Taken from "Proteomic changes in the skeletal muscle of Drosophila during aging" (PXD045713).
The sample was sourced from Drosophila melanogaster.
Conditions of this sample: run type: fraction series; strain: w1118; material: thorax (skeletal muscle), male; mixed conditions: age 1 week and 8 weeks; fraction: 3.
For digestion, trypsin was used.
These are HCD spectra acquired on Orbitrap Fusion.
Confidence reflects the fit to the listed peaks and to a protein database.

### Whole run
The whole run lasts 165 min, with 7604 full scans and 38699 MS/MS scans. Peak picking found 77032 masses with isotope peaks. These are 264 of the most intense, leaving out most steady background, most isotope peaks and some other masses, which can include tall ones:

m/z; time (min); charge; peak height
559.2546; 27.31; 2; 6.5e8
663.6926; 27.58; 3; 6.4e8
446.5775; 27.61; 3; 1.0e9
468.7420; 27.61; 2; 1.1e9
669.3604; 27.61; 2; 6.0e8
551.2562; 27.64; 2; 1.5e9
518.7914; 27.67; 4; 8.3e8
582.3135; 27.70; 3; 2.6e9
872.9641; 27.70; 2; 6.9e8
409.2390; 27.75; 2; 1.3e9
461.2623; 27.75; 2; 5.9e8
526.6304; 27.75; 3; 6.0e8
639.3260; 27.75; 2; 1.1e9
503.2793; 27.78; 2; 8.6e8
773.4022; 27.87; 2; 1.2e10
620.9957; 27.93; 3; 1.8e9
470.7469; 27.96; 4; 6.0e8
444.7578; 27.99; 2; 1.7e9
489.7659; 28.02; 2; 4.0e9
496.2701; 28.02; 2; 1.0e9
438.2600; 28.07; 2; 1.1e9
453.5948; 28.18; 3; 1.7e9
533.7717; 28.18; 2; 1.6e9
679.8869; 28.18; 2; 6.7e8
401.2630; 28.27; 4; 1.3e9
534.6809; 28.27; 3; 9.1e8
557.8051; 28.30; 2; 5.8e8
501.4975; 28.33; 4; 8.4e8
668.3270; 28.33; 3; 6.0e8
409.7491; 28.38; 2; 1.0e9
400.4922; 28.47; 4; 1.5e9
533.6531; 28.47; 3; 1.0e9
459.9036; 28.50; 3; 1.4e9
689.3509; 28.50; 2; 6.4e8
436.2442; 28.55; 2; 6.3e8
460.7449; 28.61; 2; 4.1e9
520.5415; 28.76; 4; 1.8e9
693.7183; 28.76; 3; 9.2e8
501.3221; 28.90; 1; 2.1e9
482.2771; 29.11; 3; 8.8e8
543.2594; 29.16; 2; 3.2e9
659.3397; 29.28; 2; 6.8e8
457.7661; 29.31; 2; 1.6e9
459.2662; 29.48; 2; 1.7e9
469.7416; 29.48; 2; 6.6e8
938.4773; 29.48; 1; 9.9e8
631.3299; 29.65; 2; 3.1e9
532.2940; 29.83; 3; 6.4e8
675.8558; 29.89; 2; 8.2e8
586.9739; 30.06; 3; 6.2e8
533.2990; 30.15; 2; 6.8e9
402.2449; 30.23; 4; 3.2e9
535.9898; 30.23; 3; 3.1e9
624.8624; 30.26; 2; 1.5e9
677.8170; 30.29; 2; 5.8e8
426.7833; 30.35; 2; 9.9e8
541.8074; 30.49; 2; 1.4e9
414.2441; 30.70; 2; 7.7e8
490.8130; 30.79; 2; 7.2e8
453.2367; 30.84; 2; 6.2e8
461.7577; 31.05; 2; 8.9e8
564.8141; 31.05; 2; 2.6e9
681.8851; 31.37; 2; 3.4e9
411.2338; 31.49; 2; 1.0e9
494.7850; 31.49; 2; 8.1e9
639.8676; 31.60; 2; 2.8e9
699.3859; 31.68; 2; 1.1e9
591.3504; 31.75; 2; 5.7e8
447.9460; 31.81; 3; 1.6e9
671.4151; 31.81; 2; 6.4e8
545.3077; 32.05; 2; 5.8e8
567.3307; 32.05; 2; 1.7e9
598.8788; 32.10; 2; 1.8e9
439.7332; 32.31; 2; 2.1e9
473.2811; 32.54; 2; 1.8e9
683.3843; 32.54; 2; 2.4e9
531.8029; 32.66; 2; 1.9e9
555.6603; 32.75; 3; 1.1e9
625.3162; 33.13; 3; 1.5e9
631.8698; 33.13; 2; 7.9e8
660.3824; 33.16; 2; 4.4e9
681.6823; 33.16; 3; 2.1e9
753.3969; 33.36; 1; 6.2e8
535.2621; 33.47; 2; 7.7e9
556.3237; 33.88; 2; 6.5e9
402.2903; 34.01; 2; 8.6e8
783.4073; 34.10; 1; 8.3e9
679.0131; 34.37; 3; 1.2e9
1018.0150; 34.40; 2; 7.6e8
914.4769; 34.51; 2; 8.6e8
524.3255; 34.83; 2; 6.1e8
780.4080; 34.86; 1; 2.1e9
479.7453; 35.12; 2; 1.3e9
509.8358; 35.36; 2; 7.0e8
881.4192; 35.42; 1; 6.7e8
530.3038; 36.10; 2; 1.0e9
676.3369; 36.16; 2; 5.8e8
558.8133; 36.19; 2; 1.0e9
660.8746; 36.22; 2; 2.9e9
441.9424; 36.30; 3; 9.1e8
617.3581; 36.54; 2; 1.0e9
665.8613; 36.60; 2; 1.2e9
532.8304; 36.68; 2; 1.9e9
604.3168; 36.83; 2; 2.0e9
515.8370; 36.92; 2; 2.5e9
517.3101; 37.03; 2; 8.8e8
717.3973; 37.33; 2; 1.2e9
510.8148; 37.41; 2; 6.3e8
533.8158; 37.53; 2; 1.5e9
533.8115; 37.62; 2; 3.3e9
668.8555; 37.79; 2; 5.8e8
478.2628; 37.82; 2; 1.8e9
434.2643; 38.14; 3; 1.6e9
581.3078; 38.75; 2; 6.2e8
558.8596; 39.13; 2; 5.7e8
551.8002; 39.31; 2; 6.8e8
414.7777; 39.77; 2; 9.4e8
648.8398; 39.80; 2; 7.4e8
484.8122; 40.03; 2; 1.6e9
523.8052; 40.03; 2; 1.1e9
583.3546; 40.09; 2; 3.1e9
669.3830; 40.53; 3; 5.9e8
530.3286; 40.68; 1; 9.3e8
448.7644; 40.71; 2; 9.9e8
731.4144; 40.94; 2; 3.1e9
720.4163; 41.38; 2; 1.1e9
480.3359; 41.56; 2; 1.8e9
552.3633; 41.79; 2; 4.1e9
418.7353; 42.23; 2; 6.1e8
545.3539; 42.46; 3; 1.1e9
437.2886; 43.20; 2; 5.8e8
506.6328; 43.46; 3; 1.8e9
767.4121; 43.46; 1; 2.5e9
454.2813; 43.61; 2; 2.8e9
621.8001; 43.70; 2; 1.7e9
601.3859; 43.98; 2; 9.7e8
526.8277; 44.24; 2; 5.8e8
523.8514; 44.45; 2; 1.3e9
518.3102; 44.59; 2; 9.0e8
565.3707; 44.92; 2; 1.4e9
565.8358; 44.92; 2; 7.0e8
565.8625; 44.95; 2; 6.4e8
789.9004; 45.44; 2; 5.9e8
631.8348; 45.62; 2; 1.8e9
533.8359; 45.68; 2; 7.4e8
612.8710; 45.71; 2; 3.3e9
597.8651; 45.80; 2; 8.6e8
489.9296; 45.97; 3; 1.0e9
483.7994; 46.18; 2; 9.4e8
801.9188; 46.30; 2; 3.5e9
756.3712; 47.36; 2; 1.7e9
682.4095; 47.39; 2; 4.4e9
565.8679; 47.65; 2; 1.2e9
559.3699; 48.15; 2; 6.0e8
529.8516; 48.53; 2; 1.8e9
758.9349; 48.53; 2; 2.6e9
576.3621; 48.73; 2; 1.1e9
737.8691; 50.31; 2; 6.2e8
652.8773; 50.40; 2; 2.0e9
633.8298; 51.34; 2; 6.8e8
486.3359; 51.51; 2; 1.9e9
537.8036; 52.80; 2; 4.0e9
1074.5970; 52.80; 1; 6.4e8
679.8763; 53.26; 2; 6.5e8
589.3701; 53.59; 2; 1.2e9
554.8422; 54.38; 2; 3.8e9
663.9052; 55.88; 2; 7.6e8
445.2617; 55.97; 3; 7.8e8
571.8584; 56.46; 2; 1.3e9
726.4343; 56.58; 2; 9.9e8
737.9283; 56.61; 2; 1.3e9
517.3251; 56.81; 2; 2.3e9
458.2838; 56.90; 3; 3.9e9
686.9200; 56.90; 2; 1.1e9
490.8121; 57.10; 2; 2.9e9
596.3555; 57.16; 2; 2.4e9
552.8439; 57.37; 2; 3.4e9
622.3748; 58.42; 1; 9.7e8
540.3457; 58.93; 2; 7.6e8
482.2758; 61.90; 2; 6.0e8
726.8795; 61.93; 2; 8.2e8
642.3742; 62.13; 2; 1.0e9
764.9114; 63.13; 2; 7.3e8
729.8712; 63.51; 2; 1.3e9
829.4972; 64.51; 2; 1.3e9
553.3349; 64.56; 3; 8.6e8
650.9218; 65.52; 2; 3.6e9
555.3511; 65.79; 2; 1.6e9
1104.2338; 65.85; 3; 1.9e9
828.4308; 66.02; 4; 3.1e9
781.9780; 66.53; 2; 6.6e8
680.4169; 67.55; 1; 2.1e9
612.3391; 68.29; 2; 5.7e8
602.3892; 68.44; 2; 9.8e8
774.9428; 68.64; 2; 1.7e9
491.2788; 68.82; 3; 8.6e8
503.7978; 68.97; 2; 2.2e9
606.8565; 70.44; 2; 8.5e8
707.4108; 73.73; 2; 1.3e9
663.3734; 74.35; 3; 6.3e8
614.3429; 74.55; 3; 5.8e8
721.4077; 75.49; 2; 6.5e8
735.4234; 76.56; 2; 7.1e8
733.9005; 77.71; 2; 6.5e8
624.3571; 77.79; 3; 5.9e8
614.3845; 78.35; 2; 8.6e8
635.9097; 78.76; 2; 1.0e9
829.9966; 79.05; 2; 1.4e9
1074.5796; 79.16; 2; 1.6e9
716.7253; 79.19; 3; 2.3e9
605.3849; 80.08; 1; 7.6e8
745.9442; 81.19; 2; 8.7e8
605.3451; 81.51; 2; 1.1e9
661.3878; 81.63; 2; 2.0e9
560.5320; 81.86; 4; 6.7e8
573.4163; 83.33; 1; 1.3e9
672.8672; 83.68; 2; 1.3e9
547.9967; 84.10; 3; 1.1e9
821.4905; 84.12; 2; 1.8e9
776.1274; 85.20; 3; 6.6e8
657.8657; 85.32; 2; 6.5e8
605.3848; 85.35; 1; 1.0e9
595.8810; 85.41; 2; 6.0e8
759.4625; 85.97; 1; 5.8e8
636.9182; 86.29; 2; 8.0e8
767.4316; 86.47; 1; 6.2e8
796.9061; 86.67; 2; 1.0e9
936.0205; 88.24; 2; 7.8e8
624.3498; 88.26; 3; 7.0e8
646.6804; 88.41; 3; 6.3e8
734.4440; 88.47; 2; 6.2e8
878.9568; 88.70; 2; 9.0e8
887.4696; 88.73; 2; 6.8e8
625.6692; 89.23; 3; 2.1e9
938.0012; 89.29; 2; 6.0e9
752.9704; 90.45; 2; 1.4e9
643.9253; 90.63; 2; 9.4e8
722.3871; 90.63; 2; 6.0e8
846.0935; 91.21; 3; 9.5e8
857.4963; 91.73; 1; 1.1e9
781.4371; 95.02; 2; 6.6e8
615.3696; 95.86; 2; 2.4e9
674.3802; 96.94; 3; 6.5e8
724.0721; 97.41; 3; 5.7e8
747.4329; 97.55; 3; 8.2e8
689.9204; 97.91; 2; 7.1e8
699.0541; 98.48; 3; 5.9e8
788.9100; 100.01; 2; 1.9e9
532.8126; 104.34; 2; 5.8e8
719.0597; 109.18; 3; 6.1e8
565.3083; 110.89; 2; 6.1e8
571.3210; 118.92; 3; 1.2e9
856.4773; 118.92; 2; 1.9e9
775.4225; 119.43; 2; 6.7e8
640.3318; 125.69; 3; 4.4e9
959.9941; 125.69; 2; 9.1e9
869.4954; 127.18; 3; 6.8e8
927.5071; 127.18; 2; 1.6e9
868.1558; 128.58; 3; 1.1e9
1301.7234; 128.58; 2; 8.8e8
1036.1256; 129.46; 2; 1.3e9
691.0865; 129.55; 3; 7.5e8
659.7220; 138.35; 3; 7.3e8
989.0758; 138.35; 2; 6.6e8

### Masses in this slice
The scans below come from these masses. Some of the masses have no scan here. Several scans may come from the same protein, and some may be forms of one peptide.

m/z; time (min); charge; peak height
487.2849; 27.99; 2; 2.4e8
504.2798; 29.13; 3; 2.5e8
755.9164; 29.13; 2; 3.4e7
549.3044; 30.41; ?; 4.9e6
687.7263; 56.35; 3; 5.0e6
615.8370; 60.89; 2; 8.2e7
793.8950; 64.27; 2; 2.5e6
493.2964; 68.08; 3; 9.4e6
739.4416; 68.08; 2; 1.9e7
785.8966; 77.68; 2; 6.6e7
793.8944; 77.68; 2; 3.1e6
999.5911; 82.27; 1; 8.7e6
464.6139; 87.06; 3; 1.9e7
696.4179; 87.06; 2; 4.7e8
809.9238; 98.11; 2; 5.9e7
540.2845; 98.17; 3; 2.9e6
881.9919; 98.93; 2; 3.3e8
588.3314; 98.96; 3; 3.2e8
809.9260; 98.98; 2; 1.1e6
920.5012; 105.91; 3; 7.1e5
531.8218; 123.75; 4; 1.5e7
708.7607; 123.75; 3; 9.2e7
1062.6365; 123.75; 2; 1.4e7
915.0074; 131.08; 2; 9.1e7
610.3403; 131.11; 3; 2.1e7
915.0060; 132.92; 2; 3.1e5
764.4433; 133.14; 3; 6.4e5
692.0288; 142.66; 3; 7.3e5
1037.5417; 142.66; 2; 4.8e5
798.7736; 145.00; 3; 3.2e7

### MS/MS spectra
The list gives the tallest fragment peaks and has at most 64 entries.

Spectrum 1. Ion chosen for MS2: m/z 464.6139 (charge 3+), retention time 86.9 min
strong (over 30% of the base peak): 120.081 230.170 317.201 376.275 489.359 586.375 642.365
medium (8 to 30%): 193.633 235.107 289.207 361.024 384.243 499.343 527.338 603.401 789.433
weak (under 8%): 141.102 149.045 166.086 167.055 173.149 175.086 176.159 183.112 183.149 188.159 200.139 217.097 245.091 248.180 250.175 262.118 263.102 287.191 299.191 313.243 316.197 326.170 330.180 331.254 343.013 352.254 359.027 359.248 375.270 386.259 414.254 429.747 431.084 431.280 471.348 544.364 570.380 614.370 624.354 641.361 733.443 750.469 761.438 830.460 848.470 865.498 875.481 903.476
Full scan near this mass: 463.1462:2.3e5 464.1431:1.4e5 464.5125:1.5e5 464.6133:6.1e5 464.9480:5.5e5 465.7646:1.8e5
Labelled peaks:
y1 +K[TMT6plex] 376.275
y2 +L 489.359
y3 +N 603.401
y4 +F 750.469
y5 +D 865.498
b1 +[TMT6plex]-S 317.201
b2 +P 414.254
b3 +I 527.338
b4 +D 642.365
b5 +F 789.433
b6 +N 903.476
y1-NH3 359.248
y2-H2O 471.348
y3-NH3 586.375
y4-NH3 733.443
y5-NH3 848.470
b4-H2O 624.354
a1 289.207
a2 386.259
a3 499.343
a4 614.370
a5 761.438
a6 875.481
int. DF-CO 235.107
int. FN 262.118
int. DF 263.102
int. PID 326.170
F immonium 120.081
whole tag 230.170
Peptide matches:
- [TMT6plex]-SPIDFNLK[TMT6plex] (99%)
Protein: Glycogen phosphorylase (Glyp, Q9XTL9)

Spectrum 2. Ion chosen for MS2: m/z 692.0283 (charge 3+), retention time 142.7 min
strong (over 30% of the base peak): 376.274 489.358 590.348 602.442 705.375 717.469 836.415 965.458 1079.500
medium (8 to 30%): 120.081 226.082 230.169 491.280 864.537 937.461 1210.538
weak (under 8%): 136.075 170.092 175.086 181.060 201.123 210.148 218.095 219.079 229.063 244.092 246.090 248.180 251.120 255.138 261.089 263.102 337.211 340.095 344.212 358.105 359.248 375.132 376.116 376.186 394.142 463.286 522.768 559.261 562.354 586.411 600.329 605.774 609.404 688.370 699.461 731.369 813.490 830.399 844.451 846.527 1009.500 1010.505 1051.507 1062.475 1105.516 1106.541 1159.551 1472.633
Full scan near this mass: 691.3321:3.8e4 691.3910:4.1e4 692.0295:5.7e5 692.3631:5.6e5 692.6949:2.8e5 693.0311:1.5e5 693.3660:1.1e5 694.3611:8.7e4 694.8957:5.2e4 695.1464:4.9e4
Labelled peaks:
y1 +K[TMT6plex] 376.274
y2 +L 489.358
y3 +L 602.442
y4 +D 717.469
y5 +F 864.537
b1 +[TMT6plex]-N 344.212
b2 +F 491.280
b3 +V 590.348
b4 +D 705.375
b5 +M 836.415
b6 +E 965.458
b7 +N 1079.500
b8 +M 1210.538
b10 +FD 1472.633
y1-NH3 359.248
y4-H2O 699.461
y5-H2O 846.527
b7-NH3 1062.475
a2 463.286
a3 562.354
a6 937.461
a7 1051.507
int. NM-CO 218.095
int. EN-H2O 226.082
int. EN 244.092
int. NM 246.090
int. ME 261.089
int. FD 263.102
int. DME-H2O 358.105
int. MEN 375.132
int. DME 376.116
int. FDL 376.186
int. MFD 394.142
F immonium 120.081
whole tag 230.169
Peptide matches:
- [TMT6plex]-NFVDMENMFDLLK[TMT6plex] (99%)
Protein: ATP-binding cassette sub-family B member 6 (Hmt-1, Q9VF20)

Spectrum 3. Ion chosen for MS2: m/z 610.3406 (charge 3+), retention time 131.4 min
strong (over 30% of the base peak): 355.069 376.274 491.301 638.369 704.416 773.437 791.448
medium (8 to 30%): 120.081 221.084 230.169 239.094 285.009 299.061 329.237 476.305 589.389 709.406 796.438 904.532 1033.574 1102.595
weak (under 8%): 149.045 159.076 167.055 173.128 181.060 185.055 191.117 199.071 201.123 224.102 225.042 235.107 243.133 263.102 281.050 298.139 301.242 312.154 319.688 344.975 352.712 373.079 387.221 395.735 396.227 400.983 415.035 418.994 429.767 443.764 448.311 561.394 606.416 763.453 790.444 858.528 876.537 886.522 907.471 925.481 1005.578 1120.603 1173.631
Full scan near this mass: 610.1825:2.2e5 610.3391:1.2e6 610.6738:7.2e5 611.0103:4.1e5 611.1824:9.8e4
Labelled peaks:
y1 +K[TMT6plex] 376.274
y2 +D 491.301
y3 +F 638.369
y3^2+ 319.688
y4 +A 709.406
y5 +S 796.438
y6 +E 925.481
b1 +[TMT6plex]-V 329.237
b2 +F 476.305
b3 +I 589.389
b4 +D 704.416
b5 +S 791.448
b6 +L 904.532
b7 +E 1033.574
b8 +S 1120.603
y6-H2O 907.471
b5-H2O 773.437
b6-H2O 886.522
b8-H2O 1102.595
b9-H2O 1173.631
a1 301.242
a2 448.311
a3 561.394
a5 763.453
a6 876.537
a7 1005.578
int. SA 159.076
int. SL-CO 173.128
int. SL 201.123
int. FD-CO 235.107
int. LE 243.133
int. FD 263.102
F immonium 120.081
whole tag 230.169
Peptide matches:
- [TMT6plex]-VFIDSLESAFDK[TMT6plex] (99%)
Protein: SD01848p (CPT2, Q8MQY1)

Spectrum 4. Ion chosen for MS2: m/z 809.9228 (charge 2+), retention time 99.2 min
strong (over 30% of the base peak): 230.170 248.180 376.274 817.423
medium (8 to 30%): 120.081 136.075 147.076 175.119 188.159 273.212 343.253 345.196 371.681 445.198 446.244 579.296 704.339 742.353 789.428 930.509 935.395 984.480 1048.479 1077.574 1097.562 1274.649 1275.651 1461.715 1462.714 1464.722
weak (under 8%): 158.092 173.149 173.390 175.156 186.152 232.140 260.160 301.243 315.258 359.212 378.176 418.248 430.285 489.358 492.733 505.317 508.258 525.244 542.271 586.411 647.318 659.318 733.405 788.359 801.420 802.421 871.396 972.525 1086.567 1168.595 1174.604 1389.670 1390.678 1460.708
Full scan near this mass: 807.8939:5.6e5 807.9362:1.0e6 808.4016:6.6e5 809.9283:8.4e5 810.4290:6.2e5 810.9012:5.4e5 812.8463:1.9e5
Labelled peaks:
y1 +R 175.119
y2 +G 232.140
y4 +FY 542.271
y6 +LF 802.421
y8 +GL 972.525
y9 +N 1086.567
y11 +TS 1274.649
b1 +[TMT6plex]-D 345.196
b2 +T 446.244
b4 +SN 647.318
b5 +G 704.339
b6 +L 817.423
b7 +L 930.509
b8 +F 1077.574
y1-NH3 158.092
y3-NH3 378.176
y4-NH3 525.244
a2 418.248
a6 789.428
F immonium 120.081
Y immonium 136.075
whole tag 230.170
y11 iso1 1275.651
Peptide matches:
- [TMT6plex]-DTSNGLLFFYGR (99%)
Protein: Laminin subunit alpha (LanA, Q00174)

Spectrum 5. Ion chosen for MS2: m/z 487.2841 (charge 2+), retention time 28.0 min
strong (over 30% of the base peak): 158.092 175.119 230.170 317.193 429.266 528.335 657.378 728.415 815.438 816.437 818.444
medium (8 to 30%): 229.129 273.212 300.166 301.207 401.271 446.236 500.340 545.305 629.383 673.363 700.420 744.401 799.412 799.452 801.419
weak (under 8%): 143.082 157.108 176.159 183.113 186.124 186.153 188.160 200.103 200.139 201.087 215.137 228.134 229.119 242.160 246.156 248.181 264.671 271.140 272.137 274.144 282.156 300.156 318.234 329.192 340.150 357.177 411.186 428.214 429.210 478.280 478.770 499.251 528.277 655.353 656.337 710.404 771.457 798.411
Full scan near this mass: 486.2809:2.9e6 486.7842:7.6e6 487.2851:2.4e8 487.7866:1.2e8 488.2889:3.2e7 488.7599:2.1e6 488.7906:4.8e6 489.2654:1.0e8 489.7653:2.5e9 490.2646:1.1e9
Labelled peaks:
y1 +R 175.119
y2 +A 246.156
y3 +A 317.193
y4 +E 446.236
y5 +V 545.305
y6 +Q 673.363
b1 +[TMT6plex]-A 301.207
b2 +Q 429.266
b3 +V 528.335
b4 +E 657.378
b5 +A 728.415
b6 +A 799.452
y1-H2O 157.108
y1-NH3 158.092
y2-NH3 229.129
y3-NH3 300.166
y4-NH3 429.210
y5-NH3 528.277
y6-H2O 655.353
y6-NH3 656.337
b5-H2O 710.404
a1 273.212
a2 401.271
a3 500.340
a4 629.383
a5 700.420
a6 771.457
p-H2O^2+ 478.280
p-NH3^2+ 478.770
int. AA 143.082
int. QV-CO 200.139
int. EA 201.087
int. QV 228.134
int. VE 229.119
int. VEA 300.156
int. QVE 357.177
int. QVEA 428.214
whole tag 230.170
Peptide matches:
- [TMT6plex]-AQVEAAR (99%)
Protein: Laminin subunit alpha (LanA, Q00174)

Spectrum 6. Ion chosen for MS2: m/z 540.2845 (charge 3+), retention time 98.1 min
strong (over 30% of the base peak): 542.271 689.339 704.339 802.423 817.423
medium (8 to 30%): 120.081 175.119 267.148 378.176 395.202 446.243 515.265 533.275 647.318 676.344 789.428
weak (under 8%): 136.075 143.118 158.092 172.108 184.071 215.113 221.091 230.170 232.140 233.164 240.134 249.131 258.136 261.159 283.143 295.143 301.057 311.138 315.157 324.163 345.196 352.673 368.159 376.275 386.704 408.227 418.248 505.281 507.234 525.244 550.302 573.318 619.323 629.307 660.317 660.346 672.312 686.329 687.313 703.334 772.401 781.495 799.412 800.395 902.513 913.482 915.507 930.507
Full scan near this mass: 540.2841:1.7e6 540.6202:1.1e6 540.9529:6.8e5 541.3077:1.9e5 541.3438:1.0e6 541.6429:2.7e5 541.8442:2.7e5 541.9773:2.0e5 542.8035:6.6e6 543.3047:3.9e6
Same neutral mass as scan 4, in a different charge state. Shared peaks include that scan's b4, b5, b6, b7, y1, y2, y4 and y6.
Labelled peaks:
y1 +R 175.119
y2 +G 232.140
y3 +Y 395.202
y4 +F 542.271
y5 +F 689.339
y6 +L 802.423
y7 +L 915.507
b1 +[TMT6plex]-D 345.196
b2 +T 446.243
b3 +S 533.275
b4 +N 647.318
b5 +G 704.339
b6 +L 817.423
b7 +L 930.507
y1-NH3 158.092
y2-NH3 215.113
y3-NH3 378.176
y4-NH3 525.244
y5-NH3 672.312
b3-H2O 515.265
b4-H2O 629.307
b5-H2O 686.329
b5-NH3 687.313
b6-H2O 799.412
b6-NH3 800.395
b7-NH3 913.482
a2 418.248
a3 505.281
a4 619.323
a5 676.344
a6 789.428
a7 902.513
int. YG 221.091
int. LF-CO 233.164
int. LF 261.159
int. FF-CO 267.148
int. FY-CO 283.143
int. FF 295.143
int. FY 311.138
int. FYG 368.159
int. LFF 408.227
F immonium 120.081
Y immonium 136.075
whole tag 230.170
Peptide matches:
- [TMT6plex]-DTSNGLLFFYGR (99%)
Protein: Laminin subunit alpha (LanA, Q00174)

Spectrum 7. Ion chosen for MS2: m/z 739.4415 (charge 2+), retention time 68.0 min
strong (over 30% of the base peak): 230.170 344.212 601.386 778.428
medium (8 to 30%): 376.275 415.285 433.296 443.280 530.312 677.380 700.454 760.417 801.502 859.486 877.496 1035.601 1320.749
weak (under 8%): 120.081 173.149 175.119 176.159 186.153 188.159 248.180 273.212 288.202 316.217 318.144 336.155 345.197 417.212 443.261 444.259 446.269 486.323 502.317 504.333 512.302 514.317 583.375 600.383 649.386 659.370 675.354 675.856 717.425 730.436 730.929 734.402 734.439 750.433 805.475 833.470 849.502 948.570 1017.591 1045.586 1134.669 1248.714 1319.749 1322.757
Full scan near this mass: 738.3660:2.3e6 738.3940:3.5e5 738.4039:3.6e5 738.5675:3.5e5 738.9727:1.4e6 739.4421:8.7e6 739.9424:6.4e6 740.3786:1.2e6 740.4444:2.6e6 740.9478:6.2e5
Labelled peaks:
y1 +K[TMT6plex] 376.275
y2 +G 433.296
y3 +A 504.333
y4 +P 601.386
y5 +V 700.454
y6 +T 801.502
y7 +F 948.570
y8 +S 1035.601
y9 +V 1134.669
b1 +[TMT6plex]-N 344.212
b2 +V 443.280
b3 +S 530.312
b4 +F 677.380
b5 +T 778.428
b6 +V 877.496
b8 +PA 1045.586
y3-H2O 486.323
y4-H2O 583.375
y8-H2O 1017.591
b3-H2O 512.302
b4-H2O 659.370
b5-H2O 760.417
b6-H2O 859.486
a1 316.217
a2 415.285
a3 502.317
a4 649.386
a5 750.433
a6 849.502
p-H2O^2+ 730.436
p-NH3^2+ 730.929
int. SFT-H2O 318.144
int. SFT 336.155
F immonium 120.081
whole tag 230.170
Peptide matches:
- [TMT6plex]-NVSFTVPAGK[TMT6plex] (99%)
Protein: ATP-binding cassette sub-family B member 6 (Hmt-1, Q9VF20)

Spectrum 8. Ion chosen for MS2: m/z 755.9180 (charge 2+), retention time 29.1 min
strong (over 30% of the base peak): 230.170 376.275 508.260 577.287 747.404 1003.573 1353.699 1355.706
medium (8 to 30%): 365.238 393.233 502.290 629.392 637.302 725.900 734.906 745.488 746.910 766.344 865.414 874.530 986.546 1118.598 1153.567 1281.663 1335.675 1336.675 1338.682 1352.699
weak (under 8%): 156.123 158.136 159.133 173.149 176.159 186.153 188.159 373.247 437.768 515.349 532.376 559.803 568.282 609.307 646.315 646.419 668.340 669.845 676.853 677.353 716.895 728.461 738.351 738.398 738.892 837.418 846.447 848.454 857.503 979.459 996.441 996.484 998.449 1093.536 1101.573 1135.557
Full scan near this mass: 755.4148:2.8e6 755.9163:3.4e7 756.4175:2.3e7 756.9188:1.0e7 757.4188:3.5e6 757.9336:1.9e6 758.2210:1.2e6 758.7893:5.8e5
Labelled peaks:
y1 +K[TMT6plex] 376.275
y2 +R 532.376
y3 +N 646.419
y4 +V 745.488
y4^2+ 373.247
y5 +E 874.530
y5^2+ 437.768
y6 +E 1003.573
y6^2+ 502.290
y7 +D 1118.598
y7^2+ 559.803
b1 +[TMT6plex]-Y 393.233
b2 +D 508.260
b3 +E 637.302
b4 +E 766.344
b5 +V 865.414
b6 +N 979.459
b7 +R 1135.557
b7^2+ 568.282
y2-NH3 515.349
y3-NH3 629.392
y4-NH3 728.461
y5-NH3 857.503
y6-NH3 986.546
y7-NH3 1101.573
a1 365.238
a3 609.307
a4 738.351
a5 837.418
p-H2O^2+ 746.910
p-NH3^2+ 747.404
whole tag 230.170
Peptide matches:
- [TMT6plex]-YDEEVNRK[TMT6plex] (99%)
Protein: Laminin subunit alpha (LanA, Q00174)

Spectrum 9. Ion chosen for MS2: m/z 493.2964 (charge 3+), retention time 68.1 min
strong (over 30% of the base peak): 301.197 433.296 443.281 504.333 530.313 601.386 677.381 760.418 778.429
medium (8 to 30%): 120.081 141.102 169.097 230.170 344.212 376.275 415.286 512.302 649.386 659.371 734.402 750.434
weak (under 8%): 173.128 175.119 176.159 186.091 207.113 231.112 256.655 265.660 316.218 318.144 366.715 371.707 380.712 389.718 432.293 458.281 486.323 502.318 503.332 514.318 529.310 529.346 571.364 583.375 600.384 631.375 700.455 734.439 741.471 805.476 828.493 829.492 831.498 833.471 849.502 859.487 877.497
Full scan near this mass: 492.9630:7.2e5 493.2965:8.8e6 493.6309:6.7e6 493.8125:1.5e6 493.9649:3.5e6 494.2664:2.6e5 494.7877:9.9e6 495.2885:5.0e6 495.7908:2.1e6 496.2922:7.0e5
Same neutral mass as scan 7, in a different charge state and at about the same time. Recurring here: scan 7's b4, b5, b6, y1, y2, y3, y4 and y5.
Labelled peaks:
y1 +K[TMT6plex] 376.275
y2 +G 433.296
y3 +A 504.333
y4 +P 601.386
y4^2+ 301.197
y5 +V 700.455
b1 +[TMT6plex]-N 344.212
b2 +V 443.281
b3 +S 530.313
b4 +F 677.381
b5 +T 778.429
b6 +V 877.497
y3-H2O 486.323
y4-H2O 583.375
b3-H2O 512.302
b4-H2O 659.371
b5-H2O 760.418
b6-H2O 859.487
a1 316.218
a2 415.286
a3 502.318
a4 649.386
a5 750.434
a6 849.502
int. PA-CO 141.102
int. PA 169.097
F immonium 120.081
whole tag 230.170
Peptide matches:
- [TMT6plex]-NVSFTVPAGK[TMT6plex] (99%)
Protein: ATP-binding cassette sub-family B member 6 (Hmt-1, Q9VF20)

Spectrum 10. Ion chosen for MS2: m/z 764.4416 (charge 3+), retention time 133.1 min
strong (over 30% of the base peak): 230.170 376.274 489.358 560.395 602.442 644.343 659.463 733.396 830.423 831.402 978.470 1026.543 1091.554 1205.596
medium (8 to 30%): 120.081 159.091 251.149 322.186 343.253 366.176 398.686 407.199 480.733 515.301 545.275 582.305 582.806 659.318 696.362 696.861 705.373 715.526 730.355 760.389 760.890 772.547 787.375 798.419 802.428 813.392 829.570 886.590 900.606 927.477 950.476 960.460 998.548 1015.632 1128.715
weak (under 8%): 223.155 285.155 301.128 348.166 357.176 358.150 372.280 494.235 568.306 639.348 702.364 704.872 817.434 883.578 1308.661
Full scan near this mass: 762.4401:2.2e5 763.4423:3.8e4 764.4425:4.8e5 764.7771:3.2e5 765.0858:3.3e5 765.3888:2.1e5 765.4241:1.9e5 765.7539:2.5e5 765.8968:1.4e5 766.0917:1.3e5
Labelled peaks:
y1 +K[TMT6plex] 376.274
y2 +L 489.358
y3 +A 560.395
y4 +V 659.463
y5 +L 772.547
y6 +Q 900.606
y7 +D 1015.632
y8 +L 1128.715
b1 +[TMT6plex]-I 343.253
b3 +GD 515.301
b4 +E 644.343
b5 +W 830.423
b6 +P 927.477
b7 +V 1026.543
b8^2+ +H 582.305
b10^2+ +LD 696.362
b11^2+ +Q 760.389
y6-NH3 883.578
a2 372.280
a5 802.428
a7 998.548
int. HL-CO 223.155
int. HL 251.149
int. LDQ 357.176
int. HLD 366.176
int. HLDQ 494.235
W immonium 159.091
whole tag 230.170
b8^2+ iso1 582.806
b11^2+ iso1 760.890
Peptide matches:
- [TMT6plex]-IGDEWPVHLDQLVALK[TMT6plex] (99%)
Protein: Glycogen phosphorylase (Glyp, Q9XTL9)

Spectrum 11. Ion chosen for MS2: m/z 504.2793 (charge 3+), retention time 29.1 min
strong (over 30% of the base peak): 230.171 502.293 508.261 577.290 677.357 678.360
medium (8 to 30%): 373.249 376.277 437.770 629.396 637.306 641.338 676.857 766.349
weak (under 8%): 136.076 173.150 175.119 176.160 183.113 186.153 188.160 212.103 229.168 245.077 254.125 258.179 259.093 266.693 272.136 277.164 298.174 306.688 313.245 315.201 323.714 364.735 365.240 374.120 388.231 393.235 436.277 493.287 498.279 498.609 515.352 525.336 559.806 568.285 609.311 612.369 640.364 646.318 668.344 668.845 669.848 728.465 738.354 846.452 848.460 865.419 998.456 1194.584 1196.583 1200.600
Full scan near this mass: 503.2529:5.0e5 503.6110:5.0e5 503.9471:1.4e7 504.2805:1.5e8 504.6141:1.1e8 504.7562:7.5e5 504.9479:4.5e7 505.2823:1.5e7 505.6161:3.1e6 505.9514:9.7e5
Same neutral mass as scan 8, in a different charge state and at about the same time. The peaks in common include that scan's b4, b5, b7^2+, y1, y4^2+, y5^2+, y6^2+ and y7^2+.
Labelled peaks:
y1 +K[TMT6plex] 376.277
y2^2+ +R 266.693
y3^2+ +N 323.714
y4^2+ +V 373.249
y5^2+ +E 437.770
y6^2+ +E 502.293
y7^2+ +D 559.806
b1 +[TMT6plex]-Y 393.235
b2 +D 508.261
b3 +E 637.306
b4 +E 766.349
b5 +V 865.419
b7^2+ +NR 568.285
y2-NH3 515.352
y2-NH3^2+ 258.179
y3-NH3 629.396
y3-NH3^2+ 315.201
y4-NH3 728.465
y4-NH3^2+ 364.735
y6-H2O^2+ 493.287
a1 365.240
a3 609.311
a4 738.354
p-H2O^3+ 498.279
p-NH3^3+ 498.609
int. DE 245.077
int. EE 259.093
int. DEE 374.120
Y immonium 136.076
whole tag 230.171
Peptide matches:
- [TMT6plex]-YDEEVNRK[TMT6plex] (99%)
Protein: Laminin subunit alpha (LanA, Q00174)

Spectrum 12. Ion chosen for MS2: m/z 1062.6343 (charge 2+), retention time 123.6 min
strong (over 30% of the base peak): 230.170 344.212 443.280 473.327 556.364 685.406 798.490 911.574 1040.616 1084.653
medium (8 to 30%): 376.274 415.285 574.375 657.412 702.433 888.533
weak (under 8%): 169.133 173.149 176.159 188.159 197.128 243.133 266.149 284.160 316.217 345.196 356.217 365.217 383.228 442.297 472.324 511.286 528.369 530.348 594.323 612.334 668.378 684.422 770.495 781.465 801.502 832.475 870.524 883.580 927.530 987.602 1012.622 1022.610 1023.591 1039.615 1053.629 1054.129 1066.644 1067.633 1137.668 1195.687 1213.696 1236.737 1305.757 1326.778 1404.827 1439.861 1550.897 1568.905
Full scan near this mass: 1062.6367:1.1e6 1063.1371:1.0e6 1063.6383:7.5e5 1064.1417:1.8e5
Labelled peaks:
y1 +K[TMT6plex] 376.274
y2 +P 473.327
y3 +T 574.375
y4 +Q 702.433
y5 +V 801.502
y6 +S 888.533
y7 +V 987.602
y8 +P 1084.653
y9 +E 1213.696
y10 +L 1326.778
y11 +I 1439.861
y12 +E 1568.905
b1 +[TMT6plex]-N 344.212
b2 +V 443.280
b3 +L 556.364
b4 +E 685.406
b5 +I 798.490
b6 +L 911.574
b7 +E 1040.616
b8 +P 1137.668
b9 +V 1236.737
b12 +SVQ 1550.897
y4-H2O 684.422
y6-H2O 870.524
y8-H2O 1066.644
y8-NH3 1067.633
y9-H2O 1195.687
b4-NH3 668.378
b5-NH3 781.465
b7-H2O 1022.610
b7-NH3 1023.591
b10-H2O 1305.757
b11-H2O 1404.827
a1 316.217
a2 415.285
a3 528.369
a4 657.412
a5 770.495
a6 883.580
a7 1012.622
p-H2O^2+ 1053.629
p-NH3^2+ 1054.129
int. PV-CO 169.133
int. PV 197.128
int. LE 243.133
int. PVS-H2O 266.149
int. PVS 284.160
int. LEI 356.217
int. PVSV 383.228
int. PVSVQ 511.286
int. PVSVQT 612.334
whole tag 230.170
Peptide matches:
- [TMT6plex]-NVLEILEPVSVQTPK[TMT6plex] (99%)
Protein: Laminin subunit alpha (LanA, Q00174)

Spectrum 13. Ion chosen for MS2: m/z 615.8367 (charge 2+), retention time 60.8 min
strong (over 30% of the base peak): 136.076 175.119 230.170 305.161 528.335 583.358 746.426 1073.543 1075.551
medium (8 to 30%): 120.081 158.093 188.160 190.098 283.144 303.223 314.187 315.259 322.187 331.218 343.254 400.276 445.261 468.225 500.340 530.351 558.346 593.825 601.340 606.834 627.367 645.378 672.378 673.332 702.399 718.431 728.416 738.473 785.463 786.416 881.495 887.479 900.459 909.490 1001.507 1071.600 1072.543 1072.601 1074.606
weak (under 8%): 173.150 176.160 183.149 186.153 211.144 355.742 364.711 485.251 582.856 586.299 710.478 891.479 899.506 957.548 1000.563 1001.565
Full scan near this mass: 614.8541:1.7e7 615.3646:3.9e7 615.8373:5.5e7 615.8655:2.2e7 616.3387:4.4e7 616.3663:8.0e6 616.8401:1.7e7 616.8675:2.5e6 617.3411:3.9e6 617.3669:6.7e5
Labelled peaks:
y1 +R 175.119
y2 +F 322.187
y3 +Y 485.251
y4 +T 586.299
y5 +S 673.332
y6 +L 786.416
y7 +N 900.459
b1 +[TMT6plex]-T 331.218
b2 +N 445.261
b3 +L 558.346
b4 +S 645.378
b5 +T 746.426
b6 +Y 909.490
y1-NH3 158.093
y2-NH3 305.161
y3-NH3 468.225
b4-H2O 627.367
b5-H2O 728.416
b6-H2O 891.479
a1 303.223
a3 530.351
a5 718.431
a6 881.495
p-H2O^2+ 606.834
F immonium 120.081
Y immonium 136.076
whole tag 230.170
Peptide matches:
- [TMT6plex]-TNLSTYFR (99%)
Protein: Laminin subunit alpha (LanA, Q00174)
Another precursor seems to contribute: [TMT6plex]-IGQPIMSVR, 2+, precursor 615.36. Ions: b2 400.276, b3 528.335, y6 702.399, b5 738.473, y8 887.479

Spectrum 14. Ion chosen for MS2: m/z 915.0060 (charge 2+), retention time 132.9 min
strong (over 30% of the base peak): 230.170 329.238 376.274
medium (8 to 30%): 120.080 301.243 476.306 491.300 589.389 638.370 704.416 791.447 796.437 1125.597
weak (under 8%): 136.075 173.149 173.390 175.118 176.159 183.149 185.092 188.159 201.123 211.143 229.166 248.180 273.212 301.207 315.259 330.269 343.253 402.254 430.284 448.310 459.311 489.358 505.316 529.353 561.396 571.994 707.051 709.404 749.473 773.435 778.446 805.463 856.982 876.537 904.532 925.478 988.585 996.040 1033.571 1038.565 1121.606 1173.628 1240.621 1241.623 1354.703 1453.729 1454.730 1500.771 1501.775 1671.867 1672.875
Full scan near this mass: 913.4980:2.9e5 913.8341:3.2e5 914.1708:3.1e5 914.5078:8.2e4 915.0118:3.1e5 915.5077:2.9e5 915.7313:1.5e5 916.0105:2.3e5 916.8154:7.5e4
Same neutral mass as scan 3, at another charge. Recurring here: that scan's b6, b7, y1, y2, y3, y4, y5 and y6.
Labelled peaks:
y1 +K[TMT6plex] 376.274
y2 +D 491.300
y3 +F 638.370
y4 +A 709.404
y5 +S 796.437
y6 +E 925.478
y7 +L 1038.565
y8 +S 1125.597
y9 +D 1240.621
y11 +FI 1500.771
b1 +[TMT6plex]-V 329.238
b2 +F 476.306
b3 +I 589.389
b4 +D 704.416
b5 +S 791.447
b6 +L 904.532
b7 +E 1033.571
b11 1453.729
b5-H2O 773.435
b9-H2O 1173.628
a1 301.243
a2 448.310
a3 561.396
a6 876.537
int. SL 201.123
F immonium 120.080
whole tag 230.170
Peptide matches:
- [TMT6plex]-VFIDSLESAFDK[TMT6plex] (99%)
Protein: SD01848p (CPT2, Q8MQY1)

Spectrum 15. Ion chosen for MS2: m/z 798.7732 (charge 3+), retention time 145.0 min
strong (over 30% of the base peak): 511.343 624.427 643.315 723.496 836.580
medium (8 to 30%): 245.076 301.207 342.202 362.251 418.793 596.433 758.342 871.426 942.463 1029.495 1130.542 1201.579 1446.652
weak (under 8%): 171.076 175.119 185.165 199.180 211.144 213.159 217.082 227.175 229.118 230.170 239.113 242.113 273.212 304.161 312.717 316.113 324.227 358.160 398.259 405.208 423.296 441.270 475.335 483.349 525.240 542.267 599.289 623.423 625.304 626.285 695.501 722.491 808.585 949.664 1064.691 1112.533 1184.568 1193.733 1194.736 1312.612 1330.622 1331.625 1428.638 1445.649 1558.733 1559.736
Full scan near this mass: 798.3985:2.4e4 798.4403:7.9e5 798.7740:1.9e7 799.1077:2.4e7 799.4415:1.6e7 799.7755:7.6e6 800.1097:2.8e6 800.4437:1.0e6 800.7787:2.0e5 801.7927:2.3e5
Labelled peaks:
y1 +R 175.119
y2 +E 304.161
y3 +T 405.208
y4 +H 542.267
y5 +T 643.315
y6 +D 758.342
y7 +L 871.426
y8 +A 942.463
y9 +S 1029.495
y10 +T 1130.542
y11 +A 1201.579
y12 +E 1330.622
y13 +D 1445.649
y14 +L 1558.733
b1 +[TMT6plex]-A 301.207
b2 +P 398.259
b3 +I 511.343
b4 +I 624.427
b5 +V 723.496
b6 +L 836.580
b7 +L 949.664
b8 +D 1064.691
b9 +E 1193.733
y4-NH3 525.240
y5-H2O 625.304
y5-NH3 626.285
y10-H2O 1112.533
y12-H2O 1312.612
a1 273.212
a3 483.349
a4 596.433
a5 695.501
a6 808.585
int. IV-CO 185.165
int. II-CO 199.180
int. PI 211.144
int. IV 213.159
int. DT 217.082
int. II 227.175
int. LD 229.118
int. TH 239.113
int. DE 245.076
int. DEA 316.113
int. PII 324.227
int. LLD 342.202
int. LDE 358.160
int. PIIV 423.296
int. VLLD 441.270
whole tag 230.170
b9 iso1 1194.736
y12 iso1 1331.625
y13 iso1 1446.652
y14 iso1 1559.736
Peptide matches:
- [TMT6plex]-APIIVLLDEATSALDTHTER (99%)
Protein: ATP-binding cassette sub-family B member 6 (Hmt-1, Q9VF20)

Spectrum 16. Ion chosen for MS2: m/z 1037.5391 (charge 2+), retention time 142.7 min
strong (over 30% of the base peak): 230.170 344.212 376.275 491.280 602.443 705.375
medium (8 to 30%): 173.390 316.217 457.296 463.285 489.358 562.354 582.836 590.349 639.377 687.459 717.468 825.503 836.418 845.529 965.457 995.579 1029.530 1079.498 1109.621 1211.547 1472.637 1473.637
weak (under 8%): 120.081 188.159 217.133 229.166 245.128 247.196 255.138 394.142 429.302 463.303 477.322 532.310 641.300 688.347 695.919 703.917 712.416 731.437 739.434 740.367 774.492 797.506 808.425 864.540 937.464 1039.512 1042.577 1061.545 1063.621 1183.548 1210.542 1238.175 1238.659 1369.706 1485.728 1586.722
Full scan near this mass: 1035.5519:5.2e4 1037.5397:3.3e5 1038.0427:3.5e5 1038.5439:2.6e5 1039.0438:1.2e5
The same neutral mass as scan 2, at another charge and at about the same time. Recurring here: that scan's b7, b8, b10, y1, y2, y3, y4 and y5.
Labelled peaks:
y1 +K[TMT6plex] 376.275
y2 +L 489.358
y3 +L 602.443
y4 +D 717.468
y5 +F 864.540
y6 +M 995.579
y7 +N 1109.621
y8 +E 1238.659
y9 +M 1369.706
b1 +[TMT6plex]-N 344.212
b2 +F 491.280
b3 +V 590.349
b4 +D 705.375
b5 +M 836.418
b6 +E 965.457
b7 +N 1079.498
b8 +M 1210.542
b10 +FD 1472.637
b4-NH3 688.347
a1 316.217
a2 463.285
a3 562.354
a5 808.425
a6 937.464
int. MFD 394.142
F immonium 120.081
whole tag 230.170
b10 iso1 1473.637
Peptide matches:
- [TMT6plex]-NFVDMENMFDLLK[TMT6plex] (99%)
Protein: ATP-binding cassette sub-family B member 6 (Hmt-1, Q9VF20)

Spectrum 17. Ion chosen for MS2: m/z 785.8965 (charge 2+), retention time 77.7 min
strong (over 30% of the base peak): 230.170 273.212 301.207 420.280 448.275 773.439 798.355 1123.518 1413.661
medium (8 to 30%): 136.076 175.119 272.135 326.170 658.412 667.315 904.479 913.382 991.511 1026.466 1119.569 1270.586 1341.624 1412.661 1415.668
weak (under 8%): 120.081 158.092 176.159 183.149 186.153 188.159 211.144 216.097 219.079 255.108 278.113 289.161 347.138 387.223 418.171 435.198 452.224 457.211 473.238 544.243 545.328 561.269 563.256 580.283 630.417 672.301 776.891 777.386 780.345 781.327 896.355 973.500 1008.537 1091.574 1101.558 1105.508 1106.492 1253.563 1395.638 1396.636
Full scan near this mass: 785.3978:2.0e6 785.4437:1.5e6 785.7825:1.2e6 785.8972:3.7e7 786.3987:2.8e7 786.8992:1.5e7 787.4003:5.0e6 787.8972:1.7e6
Labelled peaks:
y1 +R 175.119
y2 +N 289.161
y3 +Y 452.224
y4 +Q 580.283
y5 +S 667.315
y6 +M 798.355
y7 +D 913.382
y8 +L 1026.466
y9 +P 1123.518
y10 +F 1270.586
b1 +[TMT6plex]-A 301.207
b2 +F 448.275
b3 +P 545.328
b4 +L 658.412
b5 +D 773.439
b6 +M 904.479
b7 +S 991.511
b8 +Q 1119.569
y1-NH3 158.092
y2-NH3 272.135
y3-NH3 435.198
y4-NH3 563.256
y6-H2O 780.345
y6-NH3 781.327
y7-NH3 896.355
y9-H2O 1105.508
y9-NH3 1106.492
y10-NH3 1253.563
b7-H2O 973.500
b8-H2O 1101.558
a1 273.212
a2 420.280
a4 630.417
a8 1091.574
p-H2O^2+ 776.891
p-NH3^2+ 777.386
int. PL-CO 183.149
int. PL 211.144
int. SQ 216.097
int. MS 219.079
int. YN 278.113
int. PLD 326.170
int. MSQ 347.138
int. PLDM 457.211
int. FPLD 473.238
int. PLDMS 544.243
int. PLDMSQ 672.301
F immonium 120.081
Y immonium 136.076
whole tag 230.170
Peptide matches:
- [TMT6plex]-AFPLDMSQYNR (99%)
Protein: SD01848p (CPT2, Q8MQY1)

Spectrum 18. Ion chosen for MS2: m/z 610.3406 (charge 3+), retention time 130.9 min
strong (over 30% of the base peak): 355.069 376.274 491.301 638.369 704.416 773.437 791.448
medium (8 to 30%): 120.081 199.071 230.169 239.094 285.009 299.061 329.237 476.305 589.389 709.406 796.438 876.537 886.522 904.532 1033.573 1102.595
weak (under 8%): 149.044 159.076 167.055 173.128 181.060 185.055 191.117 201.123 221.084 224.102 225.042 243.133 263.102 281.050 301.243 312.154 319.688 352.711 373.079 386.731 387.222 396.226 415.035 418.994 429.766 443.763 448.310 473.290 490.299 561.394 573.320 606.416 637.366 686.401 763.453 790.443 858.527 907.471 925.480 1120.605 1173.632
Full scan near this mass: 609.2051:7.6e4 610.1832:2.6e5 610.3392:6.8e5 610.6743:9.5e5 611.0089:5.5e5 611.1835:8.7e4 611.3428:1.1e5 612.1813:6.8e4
Same precursor as scan 3. Shared peaks include that scan's b8, y1, y2, y3, y3^2+, y4, y5 and y6.
Labelled peaks:
y1 +K[TMT6plex] 376.274
y2 +D 491.301
y3 +F 638.369
y3^2+ 319.688
y4 +A 709.406
y5 +S 796.438
y6 +E 925.480
b1 +[TMT6plex]-V 329.237
b2 +F 476.305
b3 +I 589.389
b4 +D 704.416
b5 +S 791.448
b6 +L 904.532
b7 +E 1033.573
b8 +S 1120.605
y2-H2O 473.290
y6-H2O 907.471
b4-H2O 686.401
b5-H2O 773.437
b6-H2O 886.522
b8-H2O 1102.595
b9-H2O 1173.632
a1 301.243
a2 448.310
a3 561.394
a5 763.453
a6 876.537
int. SA 159.076
int. SL-CO 173.128
int. SL 201.123
int. LE 243.133
int. FD 263.102
F immonium 120.081
whole tag 230.169
Peptide matches:
- [TMT6plex]-VFIDSLESAFDK[TMT6plex] (99%)
Protein: SD01848p (CPT2, Q8MQY1)

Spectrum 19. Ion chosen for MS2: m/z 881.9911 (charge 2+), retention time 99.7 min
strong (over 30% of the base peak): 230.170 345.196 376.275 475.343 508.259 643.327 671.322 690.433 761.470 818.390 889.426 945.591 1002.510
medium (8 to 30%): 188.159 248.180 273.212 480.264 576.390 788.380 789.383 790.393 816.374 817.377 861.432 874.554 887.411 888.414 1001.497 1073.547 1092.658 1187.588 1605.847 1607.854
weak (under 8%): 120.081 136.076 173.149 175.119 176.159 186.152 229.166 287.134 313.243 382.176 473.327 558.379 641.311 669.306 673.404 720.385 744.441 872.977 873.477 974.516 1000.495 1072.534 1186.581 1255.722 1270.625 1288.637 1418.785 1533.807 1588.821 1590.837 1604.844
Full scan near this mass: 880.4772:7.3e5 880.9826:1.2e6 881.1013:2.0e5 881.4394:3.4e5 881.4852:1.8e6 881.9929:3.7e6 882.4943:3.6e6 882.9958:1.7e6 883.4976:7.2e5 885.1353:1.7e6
Labelled peaks:
y1 +K[TMT6plex] 376.275
y2 +V 475.343
y3 +T 576.390
y4 +N 690.433
y5 +A 761.470
y6 +L 874.554
y7 +A 945.591
y8 +F 1092.658
y9 +Y 1255.722
y10 +Y 1418.785
b1 +[TMT6plex]-D 345.196
b2 +Y 508.259
b3 +Y 671.322
b4 +F 818.390
b5 +A 889.426
b6 +L 1002.510
b7 +A 1073.547
b8 +N 1187.588
b9 +T 1288.637
y3-H2O 558.379
y4-NH3 673.404
y5-NH3 744.441
b9-H2O 1270.625
a2 480.264
a3 643.327
a4 790.393
a5 861.432
a6 974.516
p-H2O^2+ 872.977
p-NH3^2+ 873.477
int. ANT 287.134
int. YFA 382.176
F immonium 120.081
Y immonium 136.076
whole tag 230.170
Peptide matches:
- [TMT6plex]-DYYFALANTVK[TMT6plex] (99%)
Protein: Glycogen phosphorylase (Glyp, Q9XTL9)

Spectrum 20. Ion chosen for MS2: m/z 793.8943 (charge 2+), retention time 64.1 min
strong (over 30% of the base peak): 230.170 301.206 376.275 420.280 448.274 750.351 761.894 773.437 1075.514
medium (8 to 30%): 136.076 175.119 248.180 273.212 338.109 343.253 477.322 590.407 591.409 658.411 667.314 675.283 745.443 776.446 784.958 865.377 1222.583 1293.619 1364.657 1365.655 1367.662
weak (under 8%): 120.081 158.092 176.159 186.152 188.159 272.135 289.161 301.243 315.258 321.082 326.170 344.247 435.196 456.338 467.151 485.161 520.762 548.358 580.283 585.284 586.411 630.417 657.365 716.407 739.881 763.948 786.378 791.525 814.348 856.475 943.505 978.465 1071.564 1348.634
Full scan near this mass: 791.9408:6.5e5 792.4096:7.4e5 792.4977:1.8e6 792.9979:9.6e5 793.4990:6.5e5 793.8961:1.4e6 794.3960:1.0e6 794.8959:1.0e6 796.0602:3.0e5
Compared with scan 17, this peptide measures about 16.00 Da heavier. Recurring here: that scan's b1, b2, b4, b5, y1, y2, y4 and y5. Moved by the same mass: scan 17's y6 to 814.348.
Labelled peaks:
y1 +R 175.119
y2 +N 289.161
y4 +QY 580.283
y5 +S 667.314
y6 +M[Oxidation] 814.348
b1 +[TMT6plex]-A 301.206
b2 +F 448.274
b4 +PL 658.411
b5 +D 773.437
y1-NH3 158.092
y2-NH3 272.135
y3-NH3 435.196
y6-CH4SO 750.351
y7-CH4SO 865.377
y8-CH4SO 978.465
y9-CH4SO 1075.514
y10-CH4SO 1222.583
b6-CH4SO 856.475
b7-CH4SO 943.505
b8-CH4SO 1071.564
a1 273.212
a2 420.280
a4 630.417
a5 745.443
p-CH4SO^2+ 761.894
int. PLD 326.170
F immonium 120.081
Y immonium 136.076
whole tag 230.170
Peptide matches:
- [TMT6plex]-AFPLDM[Oxidation]SQYNR (99%)
Protein: SD01848p (CPT2, Q8MQY1)

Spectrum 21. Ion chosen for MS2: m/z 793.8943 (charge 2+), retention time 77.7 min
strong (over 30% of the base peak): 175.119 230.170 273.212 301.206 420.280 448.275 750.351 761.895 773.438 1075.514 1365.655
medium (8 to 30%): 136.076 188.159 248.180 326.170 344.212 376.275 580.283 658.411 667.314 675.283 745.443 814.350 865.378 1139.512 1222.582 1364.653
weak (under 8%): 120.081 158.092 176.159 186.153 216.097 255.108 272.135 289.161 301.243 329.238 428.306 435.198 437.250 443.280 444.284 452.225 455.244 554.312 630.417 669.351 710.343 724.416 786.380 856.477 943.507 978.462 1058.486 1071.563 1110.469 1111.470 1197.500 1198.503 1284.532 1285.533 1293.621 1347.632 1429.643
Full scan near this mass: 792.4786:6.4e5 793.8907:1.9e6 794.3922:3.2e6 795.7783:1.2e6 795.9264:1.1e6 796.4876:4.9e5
Same precursor as scan 20, but 14 min later. The peaks in common include scan 20's b2, b4, b5, y1, y2, y4, y5 and y6.
Labelled peaks:
y1 +R 175.119
y2 +N 289.161
y3 +Y 452.225
y4 +Q 580.283
y5 +S 667.314
y6 +M[Oxidation] 814.350
y9 +PLD 1139.512
b1 +[TMT6plex]-A 301.206
b2 +F 448.275
b4 +PL 658.411
b5 +D 773.438
y1-NH3 158.092
y2-NH3 272.135
y3-NH3 435.198
y6-CH4SO 750.351
y7-CH4SO 865.378
y8-CH4SO 978.462
y9-CH4SO 1075.514
y10-CH4SO 1222.582
b6-CH4SO 856.477
b7-CH4SO 943.507
b8-CH4SO 1071.563
a1 273.212
a2 420.280
a4 630.417
a5 745.443
p-CH4SO^2+ 761.895
int. PLD 326.170
F immonium 120.081
Y immonium 136.076
whole tag 230.170
Peptide matches:
- [TMT6plex]-AFPLDM[Oxidation]SQYNR (99%)
Protein: SD01848p (CPT2, Q8MQY1)

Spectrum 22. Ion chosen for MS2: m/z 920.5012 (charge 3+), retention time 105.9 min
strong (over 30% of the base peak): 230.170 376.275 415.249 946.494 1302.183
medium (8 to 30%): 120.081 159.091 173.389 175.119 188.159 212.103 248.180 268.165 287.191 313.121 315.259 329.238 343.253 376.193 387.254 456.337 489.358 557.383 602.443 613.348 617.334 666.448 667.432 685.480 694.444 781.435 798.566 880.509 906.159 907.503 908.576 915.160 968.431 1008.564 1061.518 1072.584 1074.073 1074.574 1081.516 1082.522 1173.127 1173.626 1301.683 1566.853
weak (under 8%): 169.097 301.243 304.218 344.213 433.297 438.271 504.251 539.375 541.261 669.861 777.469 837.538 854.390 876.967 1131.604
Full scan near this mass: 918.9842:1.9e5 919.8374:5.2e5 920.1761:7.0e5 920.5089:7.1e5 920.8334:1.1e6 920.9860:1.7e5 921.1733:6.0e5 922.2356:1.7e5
Labelled peaks:
y1 +R 175.119
y4 +SGG 376.193
y5 +Q 504.251
y6 +I 617.334
y9 +SIE 946.494
y10 +D 1061.518
y17^2+ 1074.073
y19^2+ +PT 1173.127
b1 +[TMT6plex]-G 287.191
b2 +Q 415.249
b4 +PT 613.348
b6 +PA 781.435
b7 +V 880.509
b8 +Q 1008.564
b12^2+ 907.503
a2 387.254
int. PAV 268.165
F immonium 120.081
W immonium 159.091
whole tag 230.170
y17^2+ iso1 1074.574
y19^2+ iso1 1173.626
Peptide matches:
- [TMT6plex]-GQPTPAVQWFK[TMT6plex]DSIEIQSGGR (99%)
Protein: Stretchin-Mlck, isoform R (Strn-Mlck, A1ZA73)

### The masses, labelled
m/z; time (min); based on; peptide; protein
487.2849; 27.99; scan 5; [TMT6plex]-AQVEAAR; LanA
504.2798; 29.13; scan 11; [TMT6plex]-YDEEVNRK[TMT6plex]; LanA
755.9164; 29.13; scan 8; [TMT6plex]-YDEEVNRK[TMT6plex]; LanA
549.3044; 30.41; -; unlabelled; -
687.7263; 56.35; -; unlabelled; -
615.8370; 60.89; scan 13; [TMT6plex]-TNLSTYFR; LanA
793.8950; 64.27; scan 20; [TMT6plex]-AFPLDM[Oxidation]SQYNR; CPT2
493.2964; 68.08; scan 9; [TMT6plex]-NVSFTVPAGK[TMT6plex]; Hmt-1
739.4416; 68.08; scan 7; [TMT6plex]-NVSFTVPAGK[TMT6plex]; Hmt-1
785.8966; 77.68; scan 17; [TMT6plex]-AFPLDMSQYNR; CPT2
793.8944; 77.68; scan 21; [TMT6plex]-AFPLDM[Oxidation]SQYNR; CPT2
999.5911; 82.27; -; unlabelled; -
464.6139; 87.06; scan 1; [TMT6plex]-SPIDFNLK[TMT6plex]; Glyp
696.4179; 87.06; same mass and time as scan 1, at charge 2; [TMT6plex]-SPIDFNLK[TMT6plex]; Glyp
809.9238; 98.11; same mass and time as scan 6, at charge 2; [TMT6plex]-DTSNGLLFFYGR; LanA
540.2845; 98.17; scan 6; [TMT6plex]-DTSNGLLFFYGR; LanA
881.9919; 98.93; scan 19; [TMT6plex]-DYYFALANTVK[TMT6plex]; Glyp
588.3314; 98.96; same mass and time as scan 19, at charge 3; [TMT6plex]-DYYFALANTVK[TMT6plex]; Glyp
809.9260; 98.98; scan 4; [TMT6plex]-DTSNGLLFFYGR; LanA
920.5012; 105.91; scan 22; [TMT6plex]-GQPTPAVQWFK[TMT6plex]DSIEIQSGGR; Strn-Mlck
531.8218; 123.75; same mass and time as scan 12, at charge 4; [TMT6plex]-NVLEILEPVSVQTPK[TMT6plex]; LanA
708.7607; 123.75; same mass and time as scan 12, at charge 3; [TMT6plex]-NVLEILEPVSVQTPK[TMT6plex]; LanA
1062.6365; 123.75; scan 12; [TMT6plex]-NVLEILEPVSVQTPK[TMT6plex]; LanA
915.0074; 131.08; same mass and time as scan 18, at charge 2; [TMT6plex]-VFIDSLESAFDK[TMT6plex]; CPT2
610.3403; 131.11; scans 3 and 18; [TMT6plex]-VFIDSLESAFDK[TMT6plex]; CPT2
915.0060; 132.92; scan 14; [TMT6plex]-VFIDSLESAFDK[TMT6plex]; CPT2
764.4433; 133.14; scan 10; [TMT6plex]-IGDEWPVHLDQLVALK[TMT6plex]; Glyp
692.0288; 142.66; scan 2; [TMT6plex]-NFVDMENMFDLLK[TMT6plex]; Hmt-1
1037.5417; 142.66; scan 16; [TMT6plex]-NFVDMENMFDLLK[TMT6plex]; Hmt-1
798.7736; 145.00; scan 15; [TMT6plex]-APIIVLLDEATSALDTHTER; Hmt-1

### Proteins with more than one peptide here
- Scans 1, 10 and 19: 3 peptides of Glycogen phosphorylase (Glyp, Q9XTL9). These scans cover residues 51-61, 249-256 and 508-523 of its 844 residues.
- Scans 2, 7, 9, 15 and 16: 3 peptides of ATP-binding cassette sub-family B member 6 (Hmt-1, Q9VF20). These scans cover residues 543-555, 594-603 and 730-749 of its 866 residues.
- Scans 3, 14, 17, 18, 20 and 21: 2 peptides of SD01848p (CPT2, Q8MQY1). These scans cover residues 234-244 and 672-683 of its 696 residues.
- Scans 4, 5, 6, 8, 11, 12 and 13: 5 peptides of Laminin subunit alpha (LanA, Q00174). These scans cover residues 344-351, 2579-2593, 2659-2665, 2698-2705 and 2910-2921 of its 3712 residues.